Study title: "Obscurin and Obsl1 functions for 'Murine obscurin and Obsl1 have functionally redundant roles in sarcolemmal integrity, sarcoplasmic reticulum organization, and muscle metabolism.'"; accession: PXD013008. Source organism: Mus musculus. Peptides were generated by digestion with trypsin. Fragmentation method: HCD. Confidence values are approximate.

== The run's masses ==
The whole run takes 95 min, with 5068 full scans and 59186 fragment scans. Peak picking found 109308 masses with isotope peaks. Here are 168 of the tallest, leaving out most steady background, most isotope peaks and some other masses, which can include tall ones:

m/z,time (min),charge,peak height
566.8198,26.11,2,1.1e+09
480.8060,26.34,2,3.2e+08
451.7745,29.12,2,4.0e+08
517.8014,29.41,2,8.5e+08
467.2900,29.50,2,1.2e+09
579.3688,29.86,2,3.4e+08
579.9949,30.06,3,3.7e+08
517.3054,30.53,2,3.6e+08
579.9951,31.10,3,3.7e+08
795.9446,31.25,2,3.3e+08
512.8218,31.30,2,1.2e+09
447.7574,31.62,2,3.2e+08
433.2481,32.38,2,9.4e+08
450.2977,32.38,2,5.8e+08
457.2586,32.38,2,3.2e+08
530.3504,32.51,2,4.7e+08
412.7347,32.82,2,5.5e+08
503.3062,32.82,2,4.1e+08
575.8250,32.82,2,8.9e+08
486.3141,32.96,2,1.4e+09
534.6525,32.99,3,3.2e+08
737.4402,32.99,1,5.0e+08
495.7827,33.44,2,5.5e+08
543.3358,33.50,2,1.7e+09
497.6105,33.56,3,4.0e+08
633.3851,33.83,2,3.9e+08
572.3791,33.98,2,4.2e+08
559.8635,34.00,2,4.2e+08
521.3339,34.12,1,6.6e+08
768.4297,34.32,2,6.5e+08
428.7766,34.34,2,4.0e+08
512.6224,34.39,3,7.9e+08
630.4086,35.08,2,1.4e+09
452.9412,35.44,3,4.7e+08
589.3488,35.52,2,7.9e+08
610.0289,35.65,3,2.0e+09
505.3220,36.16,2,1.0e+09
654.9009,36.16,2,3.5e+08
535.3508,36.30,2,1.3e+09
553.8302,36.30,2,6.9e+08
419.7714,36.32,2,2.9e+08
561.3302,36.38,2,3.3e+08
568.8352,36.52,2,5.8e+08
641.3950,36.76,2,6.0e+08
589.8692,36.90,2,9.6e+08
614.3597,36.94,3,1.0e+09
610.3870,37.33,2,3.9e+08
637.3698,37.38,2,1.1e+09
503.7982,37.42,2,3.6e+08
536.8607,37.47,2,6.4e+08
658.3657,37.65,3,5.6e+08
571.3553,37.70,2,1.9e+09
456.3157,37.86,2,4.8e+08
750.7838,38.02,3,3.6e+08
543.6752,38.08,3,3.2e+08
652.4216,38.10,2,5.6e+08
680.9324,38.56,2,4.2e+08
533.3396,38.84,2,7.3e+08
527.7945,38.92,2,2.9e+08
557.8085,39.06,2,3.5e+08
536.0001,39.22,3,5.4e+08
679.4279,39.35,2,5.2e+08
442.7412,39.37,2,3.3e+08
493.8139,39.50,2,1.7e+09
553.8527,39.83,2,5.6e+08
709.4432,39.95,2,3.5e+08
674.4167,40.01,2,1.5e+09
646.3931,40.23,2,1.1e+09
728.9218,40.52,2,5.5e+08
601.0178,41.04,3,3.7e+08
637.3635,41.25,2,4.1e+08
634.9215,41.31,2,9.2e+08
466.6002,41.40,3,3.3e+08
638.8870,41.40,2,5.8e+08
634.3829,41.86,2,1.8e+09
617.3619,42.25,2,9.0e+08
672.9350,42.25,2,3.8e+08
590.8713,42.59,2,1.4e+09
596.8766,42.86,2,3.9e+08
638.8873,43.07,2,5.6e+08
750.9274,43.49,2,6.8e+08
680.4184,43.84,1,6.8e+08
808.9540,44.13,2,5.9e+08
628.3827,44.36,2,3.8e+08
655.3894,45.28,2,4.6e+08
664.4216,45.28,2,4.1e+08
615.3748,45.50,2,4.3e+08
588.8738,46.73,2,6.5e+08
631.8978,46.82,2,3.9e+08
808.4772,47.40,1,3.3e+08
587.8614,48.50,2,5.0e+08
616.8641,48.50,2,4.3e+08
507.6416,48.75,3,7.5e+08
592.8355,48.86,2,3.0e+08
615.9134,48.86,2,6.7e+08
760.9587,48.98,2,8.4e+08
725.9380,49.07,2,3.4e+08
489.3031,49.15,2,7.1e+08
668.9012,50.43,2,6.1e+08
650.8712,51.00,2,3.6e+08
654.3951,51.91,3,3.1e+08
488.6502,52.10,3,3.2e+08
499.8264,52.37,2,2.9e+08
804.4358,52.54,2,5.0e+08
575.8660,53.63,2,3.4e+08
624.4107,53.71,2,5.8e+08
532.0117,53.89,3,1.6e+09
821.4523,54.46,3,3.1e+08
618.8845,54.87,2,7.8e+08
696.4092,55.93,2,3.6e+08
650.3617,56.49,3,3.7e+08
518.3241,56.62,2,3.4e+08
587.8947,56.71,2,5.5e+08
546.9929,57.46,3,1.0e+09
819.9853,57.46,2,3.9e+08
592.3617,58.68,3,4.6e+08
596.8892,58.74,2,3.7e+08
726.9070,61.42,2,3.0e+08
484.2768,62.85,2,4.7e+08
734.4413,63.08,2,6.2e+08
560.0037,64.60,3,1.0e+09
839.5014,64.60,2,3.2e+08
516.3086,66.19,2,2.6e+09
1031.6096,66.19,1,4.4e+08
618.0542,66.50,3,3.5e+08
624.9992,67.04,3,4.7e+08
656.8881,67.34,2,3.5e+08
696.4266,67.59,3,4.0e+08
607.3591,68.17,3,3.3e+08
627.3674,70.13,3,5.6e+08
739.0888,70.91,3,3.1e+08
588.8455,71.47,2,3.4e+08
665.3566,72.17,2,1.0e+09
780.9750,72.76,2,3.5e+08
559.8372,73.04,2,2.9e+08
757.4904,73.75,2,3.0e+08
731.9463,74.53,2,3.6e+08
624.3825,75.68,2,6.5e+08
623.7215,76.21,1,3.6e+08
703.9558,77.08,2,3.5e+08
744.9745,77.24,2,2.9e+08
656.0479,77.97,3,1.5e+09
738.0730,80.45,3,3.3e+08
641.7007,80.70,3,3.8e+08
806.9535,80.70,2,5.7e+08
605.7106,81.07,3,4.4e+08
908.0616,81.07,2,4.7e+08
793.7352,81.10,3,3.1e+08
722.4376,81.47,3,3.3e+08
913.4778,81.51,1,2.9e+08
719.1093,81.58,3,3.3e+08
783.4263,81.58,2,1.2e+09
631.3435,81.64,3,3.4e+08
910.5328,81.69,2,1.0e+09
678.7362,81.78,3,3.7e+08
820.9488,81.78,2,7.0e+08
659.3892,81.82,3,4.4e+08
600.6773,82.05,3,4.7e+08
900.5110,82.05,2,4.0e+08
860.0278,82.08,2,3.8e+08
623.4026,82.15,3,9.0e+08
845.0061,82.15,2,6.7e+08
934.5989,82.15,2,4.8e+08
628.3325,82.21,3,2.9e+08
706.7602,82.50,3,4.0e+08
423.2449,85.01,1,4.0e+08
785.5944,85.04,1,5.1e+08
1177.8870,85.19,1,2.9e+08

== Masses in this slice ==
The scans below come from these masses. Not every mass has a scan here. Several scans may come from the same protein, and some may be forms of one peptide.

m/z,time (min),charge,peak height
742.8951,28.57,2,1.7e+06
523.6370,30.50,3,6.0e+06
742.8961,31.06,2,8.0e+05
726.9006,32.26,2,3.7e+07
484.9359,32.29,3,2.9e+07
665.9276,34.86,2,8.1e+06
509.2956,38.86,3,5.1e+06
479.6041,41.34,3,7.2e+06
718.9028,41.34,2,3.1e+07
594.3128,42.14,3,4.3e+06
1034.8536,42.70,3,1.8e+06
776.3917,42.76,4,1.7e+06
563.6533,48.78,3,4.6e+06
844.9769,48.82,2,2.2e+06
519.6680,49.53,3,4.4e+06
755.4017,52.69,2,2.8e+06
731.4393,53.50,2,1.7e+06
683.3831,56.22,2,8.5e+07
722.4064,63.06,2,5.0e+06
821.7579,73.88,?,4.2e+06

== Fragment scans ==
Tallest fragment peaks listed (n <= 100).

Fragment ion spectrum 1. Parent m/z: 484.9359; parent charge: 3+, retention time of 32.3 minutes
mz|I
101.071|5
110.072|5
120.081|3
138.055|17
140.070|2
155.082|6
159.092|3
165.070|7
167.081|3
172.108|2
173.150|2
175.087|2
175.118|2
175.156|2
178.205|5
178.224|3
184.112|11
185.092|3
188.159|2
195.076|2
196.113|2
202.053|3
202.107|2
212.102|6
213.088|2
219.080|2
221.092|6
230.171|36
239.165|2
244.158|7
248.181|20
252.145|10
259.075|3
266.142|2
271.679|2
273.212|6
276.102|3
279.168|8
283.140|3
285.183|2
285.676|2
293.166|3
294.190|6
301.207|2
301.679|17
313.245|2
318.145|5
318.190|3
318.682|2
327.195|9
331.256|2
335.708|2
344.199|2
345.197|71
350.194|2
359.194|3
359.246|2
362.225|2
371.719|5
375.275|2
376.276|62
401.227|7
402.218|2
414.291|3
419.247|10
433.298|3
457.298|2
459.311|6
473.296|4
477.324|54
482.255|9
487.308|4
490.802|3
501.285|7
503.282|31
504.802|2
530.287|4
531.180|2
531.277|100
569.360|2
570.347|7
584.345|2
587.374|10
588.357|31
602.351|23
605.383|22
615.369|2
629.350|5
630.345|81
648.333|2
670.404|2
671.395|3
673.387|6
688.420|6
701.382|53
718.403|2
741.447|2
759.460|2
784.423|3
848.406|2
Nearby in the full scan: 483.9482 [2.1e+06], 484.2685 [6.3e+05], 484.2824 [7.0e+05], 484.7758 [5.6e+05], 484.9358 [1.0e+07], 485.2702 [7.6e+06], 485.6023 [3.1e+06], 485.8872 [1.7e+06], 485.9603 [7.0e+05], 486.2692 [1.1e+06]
Peptide matches:
1) [TMT6plex]-DWVAM[Oxidation]QTK[TMT6plex], probability 0.99
Protein: Cytochrome c oxidase subunit 4 isoform 1, mitochondrial (Cox4i1, P19783)
Peak identities: b2 531.277, b3 630.345, b1 345.197, y1 376.276, y2 477.324, b4 701.382, cleaved tag 230.171, a2 503.282, y3-NH3 588.357, a3 602.351, y3 605.383, y3-H2O 587.374, a4 673.387, y4-CH4SO 688.420, y2-H2O 459.311, y3-H2O²⁺ 294.190, imm Q 101.071, b5-CH4SO 784.423, imm W 159.092, M[Oxidation]Q internal 276.102, AM[Oxidation] internal 219.080, y5-CH4SO 759.460, y2²⁺ 239.165, y1-NH3 359.246

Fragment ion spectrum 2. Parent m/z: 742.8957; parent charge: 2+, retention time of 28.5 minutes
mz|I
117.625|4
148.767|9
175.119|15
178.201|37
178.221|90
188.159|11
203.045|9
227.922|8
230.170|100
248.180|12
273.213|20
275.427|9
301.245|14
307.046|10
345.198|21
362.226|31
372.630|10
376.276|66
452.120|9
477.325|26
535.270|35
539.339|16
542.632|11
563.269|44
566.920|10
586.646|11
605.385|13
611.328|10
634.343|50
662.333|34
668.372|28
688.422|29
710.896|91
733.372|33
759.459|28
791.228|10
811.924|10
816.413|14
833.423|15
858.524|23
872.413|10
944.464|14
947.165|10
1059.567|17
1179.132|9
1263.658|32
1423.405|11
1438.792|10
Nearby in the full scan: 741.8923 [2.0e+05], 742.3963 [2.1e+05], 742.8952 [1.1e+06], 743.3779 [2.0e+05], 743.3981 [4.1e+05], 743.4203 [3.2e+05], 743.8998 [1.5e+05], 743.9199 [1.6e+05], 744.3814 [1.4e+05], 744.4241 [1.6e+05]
Relative to scan 1, the neutral mass is about 31.99 Da heavier. Shared peaks include that scan's b1, y1, y2 and y3. Shifted by that mass: that scan's b2 to 563.269, b3 to 662.333, b4 to 733.372.
Peptide matches:
1) [TMT6plex]-DW[Dioxidation]VAM[Oxidation]QTK[TMT6plex], probability 0.90
Protein: Cytochrome c oxidase subunit 4 isoform 1, mitochondrial (Cox4i1, P19783)
Peak identities: cleaved tag 230.170, precursor-CH4SO²⁺ 710.896, y1 376.276, a3 634.343, b2 563.269, a2 535.270, b3 662.333, b4 733.372, y4-CH4SO 688.422, y5-CH4SO 759.459, y2 477.325, y6-CH4SO 858.524, b1 345.198, b5-CH4SO 816.413, b6-CH4SO 944.464, y3 605.385

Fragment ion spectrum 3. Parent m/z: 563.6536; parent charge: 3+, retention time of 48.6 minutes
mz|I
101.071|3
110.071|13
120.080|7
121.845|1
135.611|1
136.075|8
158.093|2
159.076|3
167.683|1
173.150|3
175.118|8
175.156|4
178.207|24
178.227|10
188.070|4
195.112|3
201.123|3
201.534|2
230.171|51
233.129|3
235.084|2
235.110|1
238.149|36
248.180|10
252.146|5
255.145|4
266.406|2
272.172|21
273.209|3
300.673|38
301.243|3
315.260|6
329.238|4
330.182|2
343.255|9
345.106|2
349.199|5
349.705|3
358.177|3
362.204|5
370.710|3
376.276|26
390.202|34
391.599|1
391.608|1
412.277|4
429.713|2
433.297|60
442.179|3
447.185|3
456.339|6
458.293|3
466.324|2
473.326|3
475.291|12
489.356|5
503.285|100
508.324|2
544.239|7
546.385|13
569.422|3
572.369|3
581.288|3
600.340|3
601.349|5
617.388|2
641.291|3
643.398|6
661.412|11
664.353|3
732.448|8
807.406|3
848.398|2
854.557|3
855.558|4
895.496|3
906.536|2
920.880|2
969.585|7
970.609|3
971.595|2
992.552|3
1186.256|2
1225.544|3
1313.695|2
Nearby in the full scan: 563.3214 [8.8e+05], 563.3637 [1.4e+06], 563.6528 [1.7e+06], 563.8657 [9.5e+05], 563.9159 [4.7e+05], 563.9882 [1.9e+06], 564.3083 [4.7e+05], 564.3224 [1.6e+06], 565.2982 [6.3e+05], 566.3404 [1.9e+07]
Peptide matches:
1) [TMT6plex]-C[Carbamidomethyl]IPPPYADLGK[TMT6plex], probability 0.99
Protein: Non-selective voltage-gated ion channel VDAC2 (Vdac2, Q60930)
Peak identities: b2 503.285, y2 433.297, cleaved tag 230.171, b1 390.202, y1 376.276, y3 546.385, a2 475.291, y4 661.412, imm Y 136.075, y5 732.448, PPYAD internal 544.239, y4-H2O 643.398, a1 362.204, y6 895.496, PPPYAD internal 641.291, PPY internal 358.177, b3 600.340, PP internal 195.112, y7 992.552, b10 1313.695, YA internal 235.110

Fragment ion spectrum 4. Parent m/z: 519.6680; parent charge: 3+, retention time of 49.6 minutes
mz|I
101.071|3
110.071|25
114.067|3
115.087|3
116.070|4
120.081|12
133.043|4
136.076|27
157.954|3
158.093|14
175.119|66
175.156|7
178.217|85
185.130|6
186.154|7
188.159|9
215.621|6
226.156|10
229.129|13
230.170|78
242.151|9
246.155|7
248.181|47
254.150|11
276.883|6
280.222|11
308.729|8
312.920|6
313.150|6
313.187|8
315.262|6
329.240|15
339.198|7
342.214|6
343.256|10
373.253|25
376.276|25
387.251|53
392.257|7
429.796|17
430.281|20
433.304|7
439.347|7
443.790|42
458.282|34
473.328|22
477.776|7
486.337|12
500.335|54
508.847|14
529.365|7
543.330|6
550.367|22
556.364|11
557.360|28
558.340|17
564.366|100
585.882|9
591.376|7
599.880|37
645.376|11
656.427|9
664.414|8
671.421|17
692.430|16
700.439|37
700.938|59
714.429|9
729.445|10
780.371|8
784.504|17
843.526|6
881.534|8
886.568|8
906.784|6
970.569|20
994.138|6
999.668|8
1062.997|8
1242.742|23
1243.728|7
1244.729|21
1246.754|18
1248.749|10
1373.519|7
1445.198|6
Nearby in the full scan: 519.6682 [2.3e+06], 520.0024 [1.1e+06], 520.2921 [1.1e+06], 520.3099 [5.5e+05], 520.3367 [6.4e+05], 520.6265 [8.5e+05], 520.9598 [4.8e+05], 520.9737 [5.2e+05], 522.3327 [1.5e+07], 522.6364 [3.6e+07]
Peptide matches:
1) [TMT6plex]-K[TMT6plex]GELLQALAR, probability 0.99
Protein: Tripartite motif-containing protein 54 (Trim54, Q9ERP3)
Peak identities: b6²⁺ 564.366, cleaved tag 230.170, y1 175.119, b5²⁺ 500.335, b3²⁺ 387.251, b4²⁺ 443.790, b7²⁺ 599.880, y4 430.281, y9 970.569, y5 558.340, y7 784.504, y6 671.421, y1-NH3 158.093, y2-NH3 229.129, b8²⁺ 656.427, b5 999.668, LQA internal 313.187, b4 886.568, b7-NH3²⁺ 591.376, y2 246.155, y3-NH3 342.214, imm Q 101.071

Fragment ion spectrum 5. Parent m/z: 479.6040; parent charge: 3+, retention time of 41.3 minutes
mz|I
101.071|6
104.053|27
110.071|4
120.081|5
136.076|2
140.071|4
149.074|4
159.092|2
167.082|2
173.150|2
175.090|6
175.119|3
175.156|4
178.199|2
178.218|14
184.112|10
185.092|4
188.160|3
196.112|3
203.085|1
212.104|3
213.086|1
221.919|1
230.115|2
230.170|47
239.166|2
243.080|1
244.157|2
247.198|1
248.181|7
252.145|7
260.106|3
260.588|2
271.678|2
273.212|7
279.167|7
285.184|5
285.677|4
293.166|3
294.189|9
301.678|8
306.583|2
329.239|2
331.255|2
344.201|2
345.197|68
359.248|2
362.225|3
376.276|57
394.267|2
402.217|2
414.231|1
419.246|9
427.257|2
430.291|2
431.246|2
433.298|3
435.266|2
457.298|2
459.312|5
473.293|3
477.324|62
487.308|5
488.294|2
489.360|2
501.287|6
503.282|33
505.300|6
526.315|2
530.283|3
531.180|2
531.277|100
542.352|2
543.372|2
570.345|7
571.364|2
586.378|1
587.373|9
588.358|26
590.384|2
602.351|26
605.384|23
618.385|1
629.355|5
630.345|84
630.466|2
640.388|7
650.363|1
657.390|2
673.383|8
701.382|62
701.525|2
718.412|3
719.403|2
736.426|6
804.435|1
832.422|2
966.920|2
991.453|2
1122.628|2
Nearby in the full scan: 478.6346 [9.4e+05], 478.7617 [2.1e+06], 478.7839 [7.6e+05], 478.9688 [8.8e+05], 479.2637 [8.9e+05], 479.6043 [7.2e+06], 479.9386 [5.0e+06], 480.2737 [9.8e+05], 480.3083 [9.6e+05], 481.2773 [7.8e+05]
Relative to scan 1, this peptide measures about 16.00 Da lighter. Recurring here: that scan's b1, b2, b3, b4, y1, y2, y2²⁺ and y3.
Peptide matches:
1) [TMT6plex]-DWVAMQTK[TMT6plex], probability 0.99
Protein: Cytochrome c oxidase subunit 4 isoform 1, mitochondrial (Cox4i1, P19783)
Peak identities: b2 531.277, b3 630.345, b1 345.197, b4 701.382, y2 477.324, y1 376.276, cleaved tag 230.170, a2 503.282, imm M 104.053, a3 602.351, y3-NH3 588.358, y3 605.384, y3-H2O 587.373, y3-H2O²⁺ 294.189, a4 673.383, y4 736.426, AM-CO internal 175.090, imm Q 101.071, y2-H2O 459.312, y4-H2O 718.412, MQ internal 260.106, QT-H2O internal 212.104, y4-NH3 719.403, b5 832.422, y2²⁺ 239.166, imm W 159.092, y1-NH3 359.248, QT internal 230.115, AM internal 203.085

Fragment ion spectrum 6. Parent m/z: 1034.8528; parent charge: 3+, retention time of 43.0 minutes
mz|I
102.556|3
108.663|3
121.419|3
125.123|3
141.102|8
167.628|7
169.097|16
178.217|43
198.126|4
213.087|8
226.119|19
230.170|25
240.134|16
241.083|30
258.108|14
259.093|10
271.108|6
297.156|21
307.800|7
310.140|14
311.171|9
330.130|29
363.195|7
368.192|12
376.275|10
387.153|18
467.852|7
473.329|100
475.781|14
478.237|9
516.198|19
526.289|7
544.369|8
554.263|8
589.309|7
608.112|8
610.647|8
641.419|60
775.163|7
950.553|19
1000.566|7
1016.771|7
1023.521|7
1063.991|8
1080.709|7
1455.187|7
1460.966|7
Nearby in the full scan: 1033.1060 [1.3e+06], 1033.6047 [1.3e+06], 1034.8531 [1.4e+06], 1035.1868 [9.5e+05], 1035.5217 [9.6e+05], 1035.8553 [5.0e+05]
Peptide matches:
1) [Acetyl]-SEAGEATTGGTTLPQAAADAPAAAPPDPAPK[TMT6plex], probability 0.90
Protein: Y-box-binding protein 3 (Ybx3, Q9JKB3)
Peak identities: y2 473.329, y4 641.419, b2-H2O 241.083, b3 330.130, cleaved tag 230.170, PQA internal 297.156, b5 516.198, y7 950.553, PQ internal 226.119, b4 387.153, AP internal 169.097, APA internal 240.134, EAG internal 258.108, y7²⁺ 475.781, PPD internal 310.140, PQAA internal 368.192, y1 376.275, b2 259.093, APAA internal 311.171, AP-CO internal 141.102, PD internal 213.087, y3 544.369, PQ-CO internal 198.126

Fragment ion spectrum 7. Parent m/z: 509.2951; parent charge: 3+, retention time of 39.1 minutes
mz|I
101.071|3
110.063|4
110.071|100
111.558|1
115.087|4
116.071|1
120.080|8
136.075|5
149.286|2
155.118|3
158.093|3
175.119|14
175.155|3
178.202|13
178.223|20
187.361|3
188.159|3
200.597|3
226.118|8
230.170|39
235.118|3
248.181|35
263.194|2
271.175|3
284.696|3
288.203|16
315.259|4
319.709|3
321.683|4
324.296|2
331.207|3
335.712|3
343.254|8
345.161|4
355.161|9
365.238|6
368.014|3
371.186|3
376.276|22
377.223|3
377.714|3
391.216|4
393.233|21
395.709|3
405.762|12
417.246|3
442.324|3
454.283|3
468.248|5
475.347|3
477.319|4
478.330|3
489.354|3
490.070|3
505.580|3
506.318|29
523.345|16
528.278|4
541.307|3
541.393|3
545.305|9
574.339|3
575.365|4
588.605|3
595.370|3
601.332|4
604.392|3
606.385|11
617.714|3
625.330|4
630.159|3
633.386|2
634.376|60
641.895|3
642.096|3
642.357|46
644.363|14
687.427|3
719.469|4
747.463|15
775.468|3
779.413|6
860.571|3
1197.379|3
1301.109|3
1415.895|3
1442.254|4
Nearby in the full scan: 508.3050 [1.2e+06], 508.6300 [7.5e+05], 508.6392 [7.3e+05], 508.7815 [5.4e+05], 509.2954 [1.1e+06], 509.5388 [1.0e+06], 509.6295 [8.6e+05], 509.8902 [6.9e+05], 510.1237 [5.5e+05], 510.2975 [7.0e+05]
Peptide matches:
1) [TMT6plex]-YLQIHPQELR, probability 0.99
Protein: DNA damage-binding protein 1 (Ddb1, Q3U1J4)
Peak identities: imm H 110.071, b3 634.376, y5 642.357, cleaved tag 230.170, b2 506.318, b1 393.233, y2 288.203, b4 747.463, y1 175.119, a3 606.385, y4 545.305, PQE internal 355.161, PQ internal 226.118, a1 365.238, y6 779.413, imm Y 136.075, PQEL internal 468.248, y5²⁺ 321.683, y4-NH3 528.278, a4 719.469, y5-NH3 625.330, imm Q 101.071, y1-NH3 158.093, y2-NH3 271.175, y3 417.246, HP internal 235.118

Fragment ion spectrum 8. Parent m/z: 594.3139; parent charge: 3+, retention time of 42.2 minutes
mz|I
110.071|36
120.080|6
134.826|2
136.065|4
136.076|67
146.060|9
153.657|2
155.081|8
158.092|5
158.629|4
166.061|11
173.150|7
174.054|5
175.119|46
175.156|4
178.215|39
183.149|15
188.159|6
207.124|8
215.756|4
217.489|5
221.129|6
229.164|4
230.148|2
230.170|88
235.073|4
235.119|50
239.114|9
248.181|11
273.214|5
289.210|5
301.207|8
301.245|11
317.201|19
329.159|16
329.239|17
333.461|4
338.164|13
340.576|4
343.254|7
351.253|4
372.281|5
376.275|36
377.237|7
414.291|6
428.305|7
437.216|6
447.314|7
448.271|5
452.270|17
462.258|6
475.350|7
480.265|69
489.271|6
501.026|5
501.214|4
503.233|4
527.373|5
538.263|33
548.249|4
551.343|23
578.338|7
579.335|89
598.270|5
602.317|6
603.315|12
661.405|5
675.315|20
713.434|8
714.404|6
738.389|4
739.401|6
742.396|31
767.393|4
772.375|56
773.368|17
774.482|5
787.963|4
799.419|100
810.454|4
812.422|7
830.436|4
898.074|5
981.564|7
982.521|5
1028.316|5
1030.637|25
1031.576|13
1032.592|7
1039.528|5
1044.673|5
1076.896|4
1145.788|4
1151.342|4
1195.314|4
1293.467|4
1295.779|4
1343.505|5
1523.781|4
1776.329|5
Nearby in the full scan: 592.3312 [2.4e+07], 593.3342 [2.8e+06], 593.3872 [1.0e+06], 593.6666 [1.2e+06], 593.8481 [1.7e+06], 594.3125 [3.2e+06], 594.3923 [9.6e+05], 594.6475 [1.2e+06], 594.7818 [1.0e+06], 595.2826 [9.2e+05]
Peptide matches:
1) [TMT6plex]-SYVYGPIPHTFDR, probability 0.99
Protein: Cytochrome c oxidase subunit 4 isoform 1, mitochondrial (Cox4i1, P19783)
Peak identities: b5 799.419, b3 579.335, cleaved tag 230.170, b2 480.265, imm Y 136.076, y6 772.375, PH internal 235.119, y1 175.119, imm H 110.071, y4 538.263, b4 742.396, a3 551.343, y5 675.315, b1 317.201, a2 452.270, y5-H2O²⁺ 329.159, y5²⁺ 338.164, HT internal 239.114, PH-CO internal 207.124, GP internal 155.081, a4 714.404, y3 437.216, b2-H2O 462.258, imm F 120.080, y1-NH3 158.092, a1 289.210, y9 1039.528, y8 982.521, HTFD internal 501.214

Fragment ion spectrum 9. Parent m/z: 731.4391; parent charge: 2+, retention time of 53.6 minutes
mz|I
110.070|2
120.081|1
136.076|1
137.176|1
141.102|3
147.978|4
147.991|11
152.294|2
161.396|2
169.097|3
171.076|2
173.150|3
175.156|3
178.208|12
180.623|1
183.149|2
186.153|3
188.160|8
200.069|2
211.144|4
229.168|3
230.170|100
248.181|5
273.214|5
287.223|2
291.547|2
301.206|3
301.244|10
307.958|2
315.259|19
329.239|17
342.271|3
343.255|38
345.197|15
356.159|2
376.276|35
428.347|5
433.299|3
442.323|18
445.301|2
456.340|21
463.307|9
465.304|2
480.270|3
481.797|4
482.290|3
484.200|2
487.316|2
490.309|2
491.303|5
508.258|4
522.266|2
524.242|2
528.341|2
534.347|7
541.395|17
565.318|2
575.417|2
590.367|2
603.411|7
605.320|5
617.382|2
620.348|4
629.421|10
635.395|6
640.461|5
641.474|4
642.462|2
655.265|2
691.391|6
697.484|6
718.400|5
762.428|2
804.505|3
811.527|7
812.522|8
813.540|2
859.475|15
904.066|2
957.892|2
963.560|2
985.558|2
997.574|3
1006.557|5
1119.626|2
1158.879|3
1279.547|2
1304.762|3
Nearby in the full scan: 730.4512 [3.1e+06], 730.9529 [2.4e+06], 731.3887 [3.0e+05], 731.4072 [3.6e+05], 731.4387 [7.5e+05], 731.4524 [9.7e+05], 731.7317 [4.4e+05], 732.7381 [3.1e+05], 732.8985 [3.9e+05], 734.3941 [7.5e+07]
Peptide matches:
1) [TMT6plex]-IIFPAAEDK[TMT6plex], probability 0.99
Protein: Vigilin (Hdlbp, Q8VDJ3)
Peak identities: cleaved tag 230.170, b1 343.255, y1 376.276, b2 456.340, a1 315.259, y6 859.475, b3 603.411, y4 691.391, y2 491.303, a2 428.347, y7 1006.557, y3 620.348, y5 762.428, a3 575.417, y8 1119.626, imm F 120.081

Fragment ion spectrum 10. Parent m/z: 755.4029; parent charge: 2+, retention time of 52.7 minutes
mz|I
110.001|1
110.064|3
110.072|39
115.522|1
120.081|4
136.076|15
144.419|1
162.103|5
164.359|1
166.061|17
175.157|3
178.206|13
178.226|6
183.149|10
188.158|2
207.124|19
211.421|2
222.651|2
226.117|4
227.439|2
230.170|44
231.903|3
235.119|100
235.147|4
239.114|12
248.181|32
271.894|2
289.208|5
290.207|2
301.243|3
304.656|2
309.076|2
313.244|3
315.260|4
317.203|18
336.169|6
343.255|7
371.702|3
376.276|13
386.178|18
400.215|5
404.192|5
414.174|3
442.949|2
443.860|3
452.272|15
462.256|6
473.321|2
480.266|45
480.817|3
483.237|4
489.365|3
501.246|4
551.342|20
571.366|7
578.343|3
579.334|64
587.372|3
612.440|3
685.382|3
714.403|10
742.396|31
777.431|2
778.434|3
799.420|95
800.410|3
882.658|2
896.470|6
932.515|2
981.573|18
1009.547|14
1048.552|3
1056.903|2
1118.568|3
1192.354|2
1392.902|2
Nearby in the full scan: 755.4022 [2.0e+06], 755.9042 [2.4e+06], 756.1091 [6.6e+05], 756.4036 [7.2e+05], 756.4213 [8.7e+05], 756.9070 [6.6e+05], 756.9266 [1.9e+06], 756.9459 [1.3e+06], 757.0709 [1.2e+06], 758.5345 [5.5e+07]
Compared with scan 8, this peptide measures about 271.13 Da lighter. Recurring here: scan 8's b1, b2, b3, b4 and b5. Shifted by that mass: that scan's y5 to 404.192 (y3 here), y6 to 501.246 (y4 here).
Peptide matches:
1) [TMT6plex]-SYVYGPIPHTF, probability 0.99
Protein: Cytochrome c oxidase subunit 4 isoform 1, mitochondrial (Cox4i1, P19783)
Peak identities: PH internal 235.119, b5 799.420, b3 579.334, b2 480.266, cleaved tag 230.170, imm H 110.072, b4 742.396, a3 551.342, PH-CO internal 207.124, b1 317.203, y3-H2O 386.178, a2 452.272, imm Y 136.076, b7 1009.547, HT internal 239.114, a4 714.403, b6 896.470, PHT internal 336.169, b2-H2O 462.256, a1 289.208, y3 404.192, y4-H2O 483.237, y4 501.246, imm F 120.081

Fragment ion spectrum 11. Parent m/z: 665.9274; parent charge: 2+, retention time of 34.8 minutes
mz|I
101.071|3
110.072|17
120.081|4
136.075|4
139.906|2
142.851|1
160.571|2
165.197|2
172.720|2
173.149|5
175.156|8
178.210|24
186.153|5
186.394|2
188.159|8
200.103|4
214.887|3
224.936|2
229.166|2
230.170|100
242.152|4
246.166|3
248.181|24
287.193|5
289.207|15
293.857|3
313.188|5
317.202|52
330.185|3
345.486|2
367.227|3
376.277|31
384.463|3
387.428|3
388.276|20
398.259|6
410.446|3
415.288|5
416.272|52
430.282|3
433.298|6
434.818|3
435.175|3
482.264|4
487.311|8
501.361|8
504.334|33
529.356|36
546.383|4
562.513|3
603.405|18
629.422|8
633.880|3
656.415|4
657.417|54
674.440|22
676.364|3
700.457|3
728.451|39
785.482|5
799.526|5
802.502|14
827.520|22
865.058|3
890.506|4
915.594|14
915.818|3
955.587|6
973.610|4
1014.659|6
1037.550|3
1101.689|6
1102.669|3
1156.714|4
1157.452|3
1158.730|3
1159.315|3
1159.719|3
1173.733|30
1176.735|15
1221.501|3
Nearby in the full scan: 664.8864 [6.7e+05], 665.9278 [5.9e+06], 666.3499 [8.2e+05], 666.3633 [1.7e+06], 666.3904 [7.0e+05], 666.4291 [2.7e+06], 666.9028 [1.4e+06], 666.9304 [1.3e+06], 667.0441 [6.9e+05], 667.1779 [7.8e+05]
Peptide matches:
1) [TMT6plex]-SVLQAVQK[TMT6plex], probability 0.50
2) [TMT6plex]-SVIQAVQK[TMT6plex], probability 0.50
Protein: Reticulon-1 (Rtn1, Q8K0T0) (or a close relative)
Peak identities for the first candidate: cleaved tag 230.170, b4 657.417, b2 416.272, b1 317.202, b5 728.451, b3 529.356, y2 504.334, y1 376.277, y4 674.440, b6 827.520, a2 388.276, y3 603.405, a1 289.207, y6 915.594, y5 802.502, y2-NH3 487.311, a4 629.422, a3 501.361, b2-H2O 398.259, b7 955.587, y7 1014.659, y5-NH3 785.482, a6 799.526, LQA internal 313.188, LQ internal 242.152, QA internal 200.103, imm Q 101.071, a5 700.457

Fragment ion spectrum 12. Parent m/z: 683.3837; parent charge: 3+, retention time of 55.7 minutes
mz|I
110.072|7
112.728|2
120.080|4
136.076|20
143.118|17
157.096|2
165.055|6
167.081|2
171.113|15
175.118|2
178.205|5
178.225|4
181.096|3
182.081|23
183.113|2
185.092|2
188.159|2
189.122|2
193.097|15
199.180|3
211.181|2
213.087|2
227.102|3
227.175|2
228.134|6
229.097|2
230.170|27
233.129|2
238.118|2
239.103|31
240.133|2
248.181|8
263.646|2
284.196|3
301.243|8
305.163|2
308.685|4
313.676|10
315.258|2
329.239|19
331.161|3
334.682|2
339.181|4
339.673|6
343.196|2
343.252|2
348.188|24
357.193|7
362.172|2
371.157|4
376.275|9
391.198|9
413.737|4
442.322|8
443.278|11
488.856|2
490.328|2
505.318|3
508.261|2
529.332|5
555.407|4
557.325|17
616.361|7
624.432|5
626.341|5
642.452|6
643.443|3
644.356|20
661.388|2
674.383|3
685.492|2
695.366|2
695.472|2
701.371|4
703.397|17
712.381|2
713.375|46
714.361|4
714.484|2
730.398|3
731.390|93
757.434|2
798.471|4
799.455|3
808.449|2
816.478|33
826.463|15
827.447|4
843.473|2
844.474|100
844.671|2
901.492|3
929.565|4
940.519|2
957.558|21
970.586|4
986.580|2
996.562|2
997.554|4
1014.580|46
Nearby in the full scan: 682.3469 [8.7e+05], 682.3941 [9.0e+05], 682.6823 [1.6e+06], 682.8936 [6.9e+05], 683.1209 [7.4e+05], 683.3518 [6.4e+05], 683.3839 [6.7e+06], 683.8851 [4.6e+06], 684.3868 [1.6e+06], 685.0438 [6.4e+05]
Peptide matches:
1) [TMT6plex]-VNNSSLIGVGYTQTLRP, probability 0.99
Protein: Non-selective voltage-gated ion channel VDAC2 (Vdac2, Q60930)
Peak identities: b6 844.474, b5 731.390, b5-H2O 713.375, b8 1014.580, a6 816.478, cleaved tag 230.170, b7 957.558, imm Y 136.076, b4 644.356, b1 329.239, a5 703.397, IG-CO internal 143.118, b3 557.325, b6-H2O 826.463, IG internal 171.113, b2 443.278, a1 301.243, a4 616.361, b4-H2O 626.341, a3 529.332, a7 929.565, b5-NH3 714.361, b6-NH3 827.447, b8-NH3 997.554, TQT internal 331.161, LIG internal 284.196, LI-CO internal 199.180, GV internal 157.096, a8 986.580, LI internal 227.175, QTL internal 343.196, b8-H2O 996.562

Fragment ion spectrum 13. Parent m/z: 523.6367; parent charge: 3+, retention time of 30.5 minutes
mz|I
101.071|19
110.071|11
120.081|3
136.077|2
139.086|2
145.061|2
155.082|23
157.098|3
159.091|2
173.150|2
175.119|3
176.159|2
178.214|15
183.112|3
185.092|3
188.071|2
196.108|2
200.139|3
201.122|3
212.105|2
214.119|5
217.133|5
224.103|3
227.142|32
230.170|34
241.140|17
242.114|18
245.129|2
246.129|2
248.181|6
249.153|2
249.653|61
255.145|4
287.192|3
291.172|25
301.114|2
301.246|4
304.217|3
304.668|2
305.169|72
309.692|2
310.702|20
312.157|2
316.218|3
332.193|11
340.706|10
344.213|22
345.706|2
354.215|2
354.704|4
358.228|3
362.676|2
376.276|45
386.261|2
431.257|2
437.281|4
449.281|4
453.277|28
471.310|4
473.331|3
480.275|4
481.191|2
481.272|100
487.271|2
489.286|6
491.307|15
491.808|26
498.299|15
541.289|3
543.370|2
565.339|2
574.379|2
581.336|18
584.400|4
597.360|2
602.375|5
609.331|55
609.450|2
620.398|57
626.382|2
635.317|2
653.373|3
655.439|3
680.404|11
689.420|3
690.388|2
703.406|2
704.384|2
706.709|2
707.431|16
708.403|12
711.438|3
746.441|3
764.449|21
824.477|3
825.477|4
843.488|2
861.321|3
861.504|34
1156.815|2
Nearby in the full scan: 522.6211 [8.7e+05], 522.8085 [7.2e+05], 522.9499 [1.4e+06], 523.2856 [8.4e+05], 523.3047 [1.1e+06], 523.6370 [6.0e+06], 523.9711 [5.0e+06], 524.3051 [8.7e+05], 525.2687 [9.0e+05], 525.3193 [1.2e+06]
Peptide matches:
1) [TMT6plex]-GGHQVPGSPFK[TMT6plex], probability 0.99
Protein: Filamin-A (Flna, Q8BTM8)
Peak identities: b3 481.272, b4²⁺ 305.169, y3 620.398, b4 609.331, y1 376.276, y6 861.504, cleaved tag 230.170, a3 453.277, PG internal 155.082, b2 344.213, y5 764.449, y3²⁺ 310.702, imm Q 101.071, a4 581.336, PGS internal 242.114, b3²⁺ 241.140, y4 707.431, b5 708.403, imm H 110.071, a5 680.404, PF-CO internal 217.133, b5²⁺ 354.704, y5-H2O 746.441, SP internal 185.092, b1 287.192, SP-CO internal 157.098, PGS-H2O internal 224.103, a2 316.218, imm F 120.081, y4-H2O 689.420, y6-H2O 843.488, y6²⁺ 431.257, y4²⁺ 354.215, y4-NH3²⁺ 345.706, PF internal 245.129, b5-H2O 690.388, GS internal 145.061

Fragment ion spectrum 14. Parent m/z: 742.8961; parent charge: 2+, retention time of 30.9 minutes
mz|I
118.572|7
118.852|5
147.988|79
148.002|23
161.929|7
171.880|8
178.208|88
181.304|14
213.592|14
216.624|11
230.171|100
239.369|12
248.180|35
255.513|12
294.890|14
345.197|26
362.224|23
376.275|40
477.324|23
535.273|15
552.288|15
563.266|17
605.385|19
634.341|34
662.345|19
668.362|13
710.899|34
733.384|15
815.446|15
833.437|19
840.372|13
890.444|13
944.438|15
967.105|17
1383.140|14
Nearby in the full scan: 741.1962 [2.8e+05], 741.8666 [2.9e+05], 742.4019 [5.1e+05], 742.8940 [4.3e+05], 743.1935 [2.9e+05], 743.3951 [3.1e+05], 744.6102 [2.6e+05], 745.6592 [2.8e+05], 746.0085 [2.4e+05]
The same precursor as scan 2, but 2 min later. The peaks in common include that scan's b1, b2, b3, b4, y1, y2 and y3.
Peptide matches:
1) [TMT6plex]-DW[Dioxidation]VAM[Oxidation]QTK[TMT6plex], probability 0.90
Protein: Cytochrome c oxidase subunit 4 isoform 1, mitochondrial (Cox4i1, P19783)
Peak identities: cleaved tag 230.171, y1 376.275, precursor-CH4SO²⁺ 710.899, a3 634.341, b1 345.197, y2 477.324, b3 662.345, y3 605.385, b2 563.266, b4 733.384, a2 535.273

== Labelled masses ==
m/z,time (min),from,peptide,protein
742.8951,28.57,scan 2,[TMT6plex]-DW[Dioxidation]VAM[Oxidation]QTK[TMT6plex],Cox4i1
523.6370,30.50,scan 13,[TMT6plex]-GGHQVPGSPFK[TMT6plex],Flna
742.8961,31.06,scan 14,[TMT6plex]-DW[Dioxidation]VAM[Oxidation]QTK[TMT6plex],Cox4i1
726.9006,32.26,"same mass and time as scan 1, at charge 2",[TMT6plex]-DWVAM[Oxidation]QTK[TMT6plex],Cox4i1
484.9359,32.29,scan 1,[TMT6plex]-DWVAM[Oxidation]QTK[TMT6plex],Cox4i1
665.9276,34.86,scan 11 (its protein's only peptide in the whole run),[TMT6plex]-SVLQAVQK[TMT6plex] (I or L uncertain),Rtn1 (or a close relative) (rests on one peptide)
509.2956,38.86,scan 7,[TMT6plex]-YLQIHPQELR,Ddb1
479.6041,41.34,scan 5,[TMT6plex]-DWVAMQTK[TMT6plex],Cox4i1
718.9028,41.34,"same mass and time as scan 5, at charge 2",[TMT6plex]-DWVAMQTK[TMT6plex],Cox4i1
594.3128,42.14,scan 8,[TMT6plex]-SYVYGPIPHTFDR,Cox4i1
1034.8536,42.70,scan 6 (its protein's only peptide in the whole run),[Acetyl]-SEAGEATTGGTTLPQAAADAPAAAPPDPAPK[TMT6plex],Ybx3 (rests on one peptide)
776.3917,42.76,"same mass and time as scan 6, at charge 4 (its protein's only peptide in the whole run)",[Acetyl]-SEAGEATTGGTTLPQAAADAPAAAPPDPAPK[TMT6plex],Ybx3 (rests on one peptide)
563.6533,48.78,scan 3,[TMT6plex]-C[Carbamidomethyl]IPPPYADLGK[TMT6plex],Vdac2
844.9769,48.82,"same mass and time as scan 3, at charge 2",[TMT6plex]-C[Carbamidomethyl]IPPPYADLGK[TMT6plex],Vdac2
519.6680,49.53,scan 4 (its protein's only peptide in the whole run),[TMT6plex]-K[TMT6plex]GELLQALAR,Trim54 (rests on one peptide)
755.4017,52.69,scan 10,[TMT6plex]-SYVYGPIPHTF,Cox4i1
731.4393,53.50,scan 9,[TMT6plex]-IIFPAAEDK[TMT6plex],Hdlbp
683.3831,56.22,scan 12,[TMT6plex]-VNNSSLIGVGYTQTLRP,Vdac2
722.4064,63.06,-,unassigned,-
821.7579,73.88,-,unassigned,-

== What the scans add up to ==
- Scans 1, 2, 5, 8, 10 and 14: 3 peptides of Cytochrome c oxidase subunit 4 isoform 1, mitochondrial (Cox4i1, P19783). These scans cover residues 123-143 of its 169 residues.
- Scans 3 and 12: 2 peptides of Non-selective voltage-gated ion channel VDAC2 (Vdac2, Q60930). These scans cover residues 14-24 and 249-265 of its 295 residues.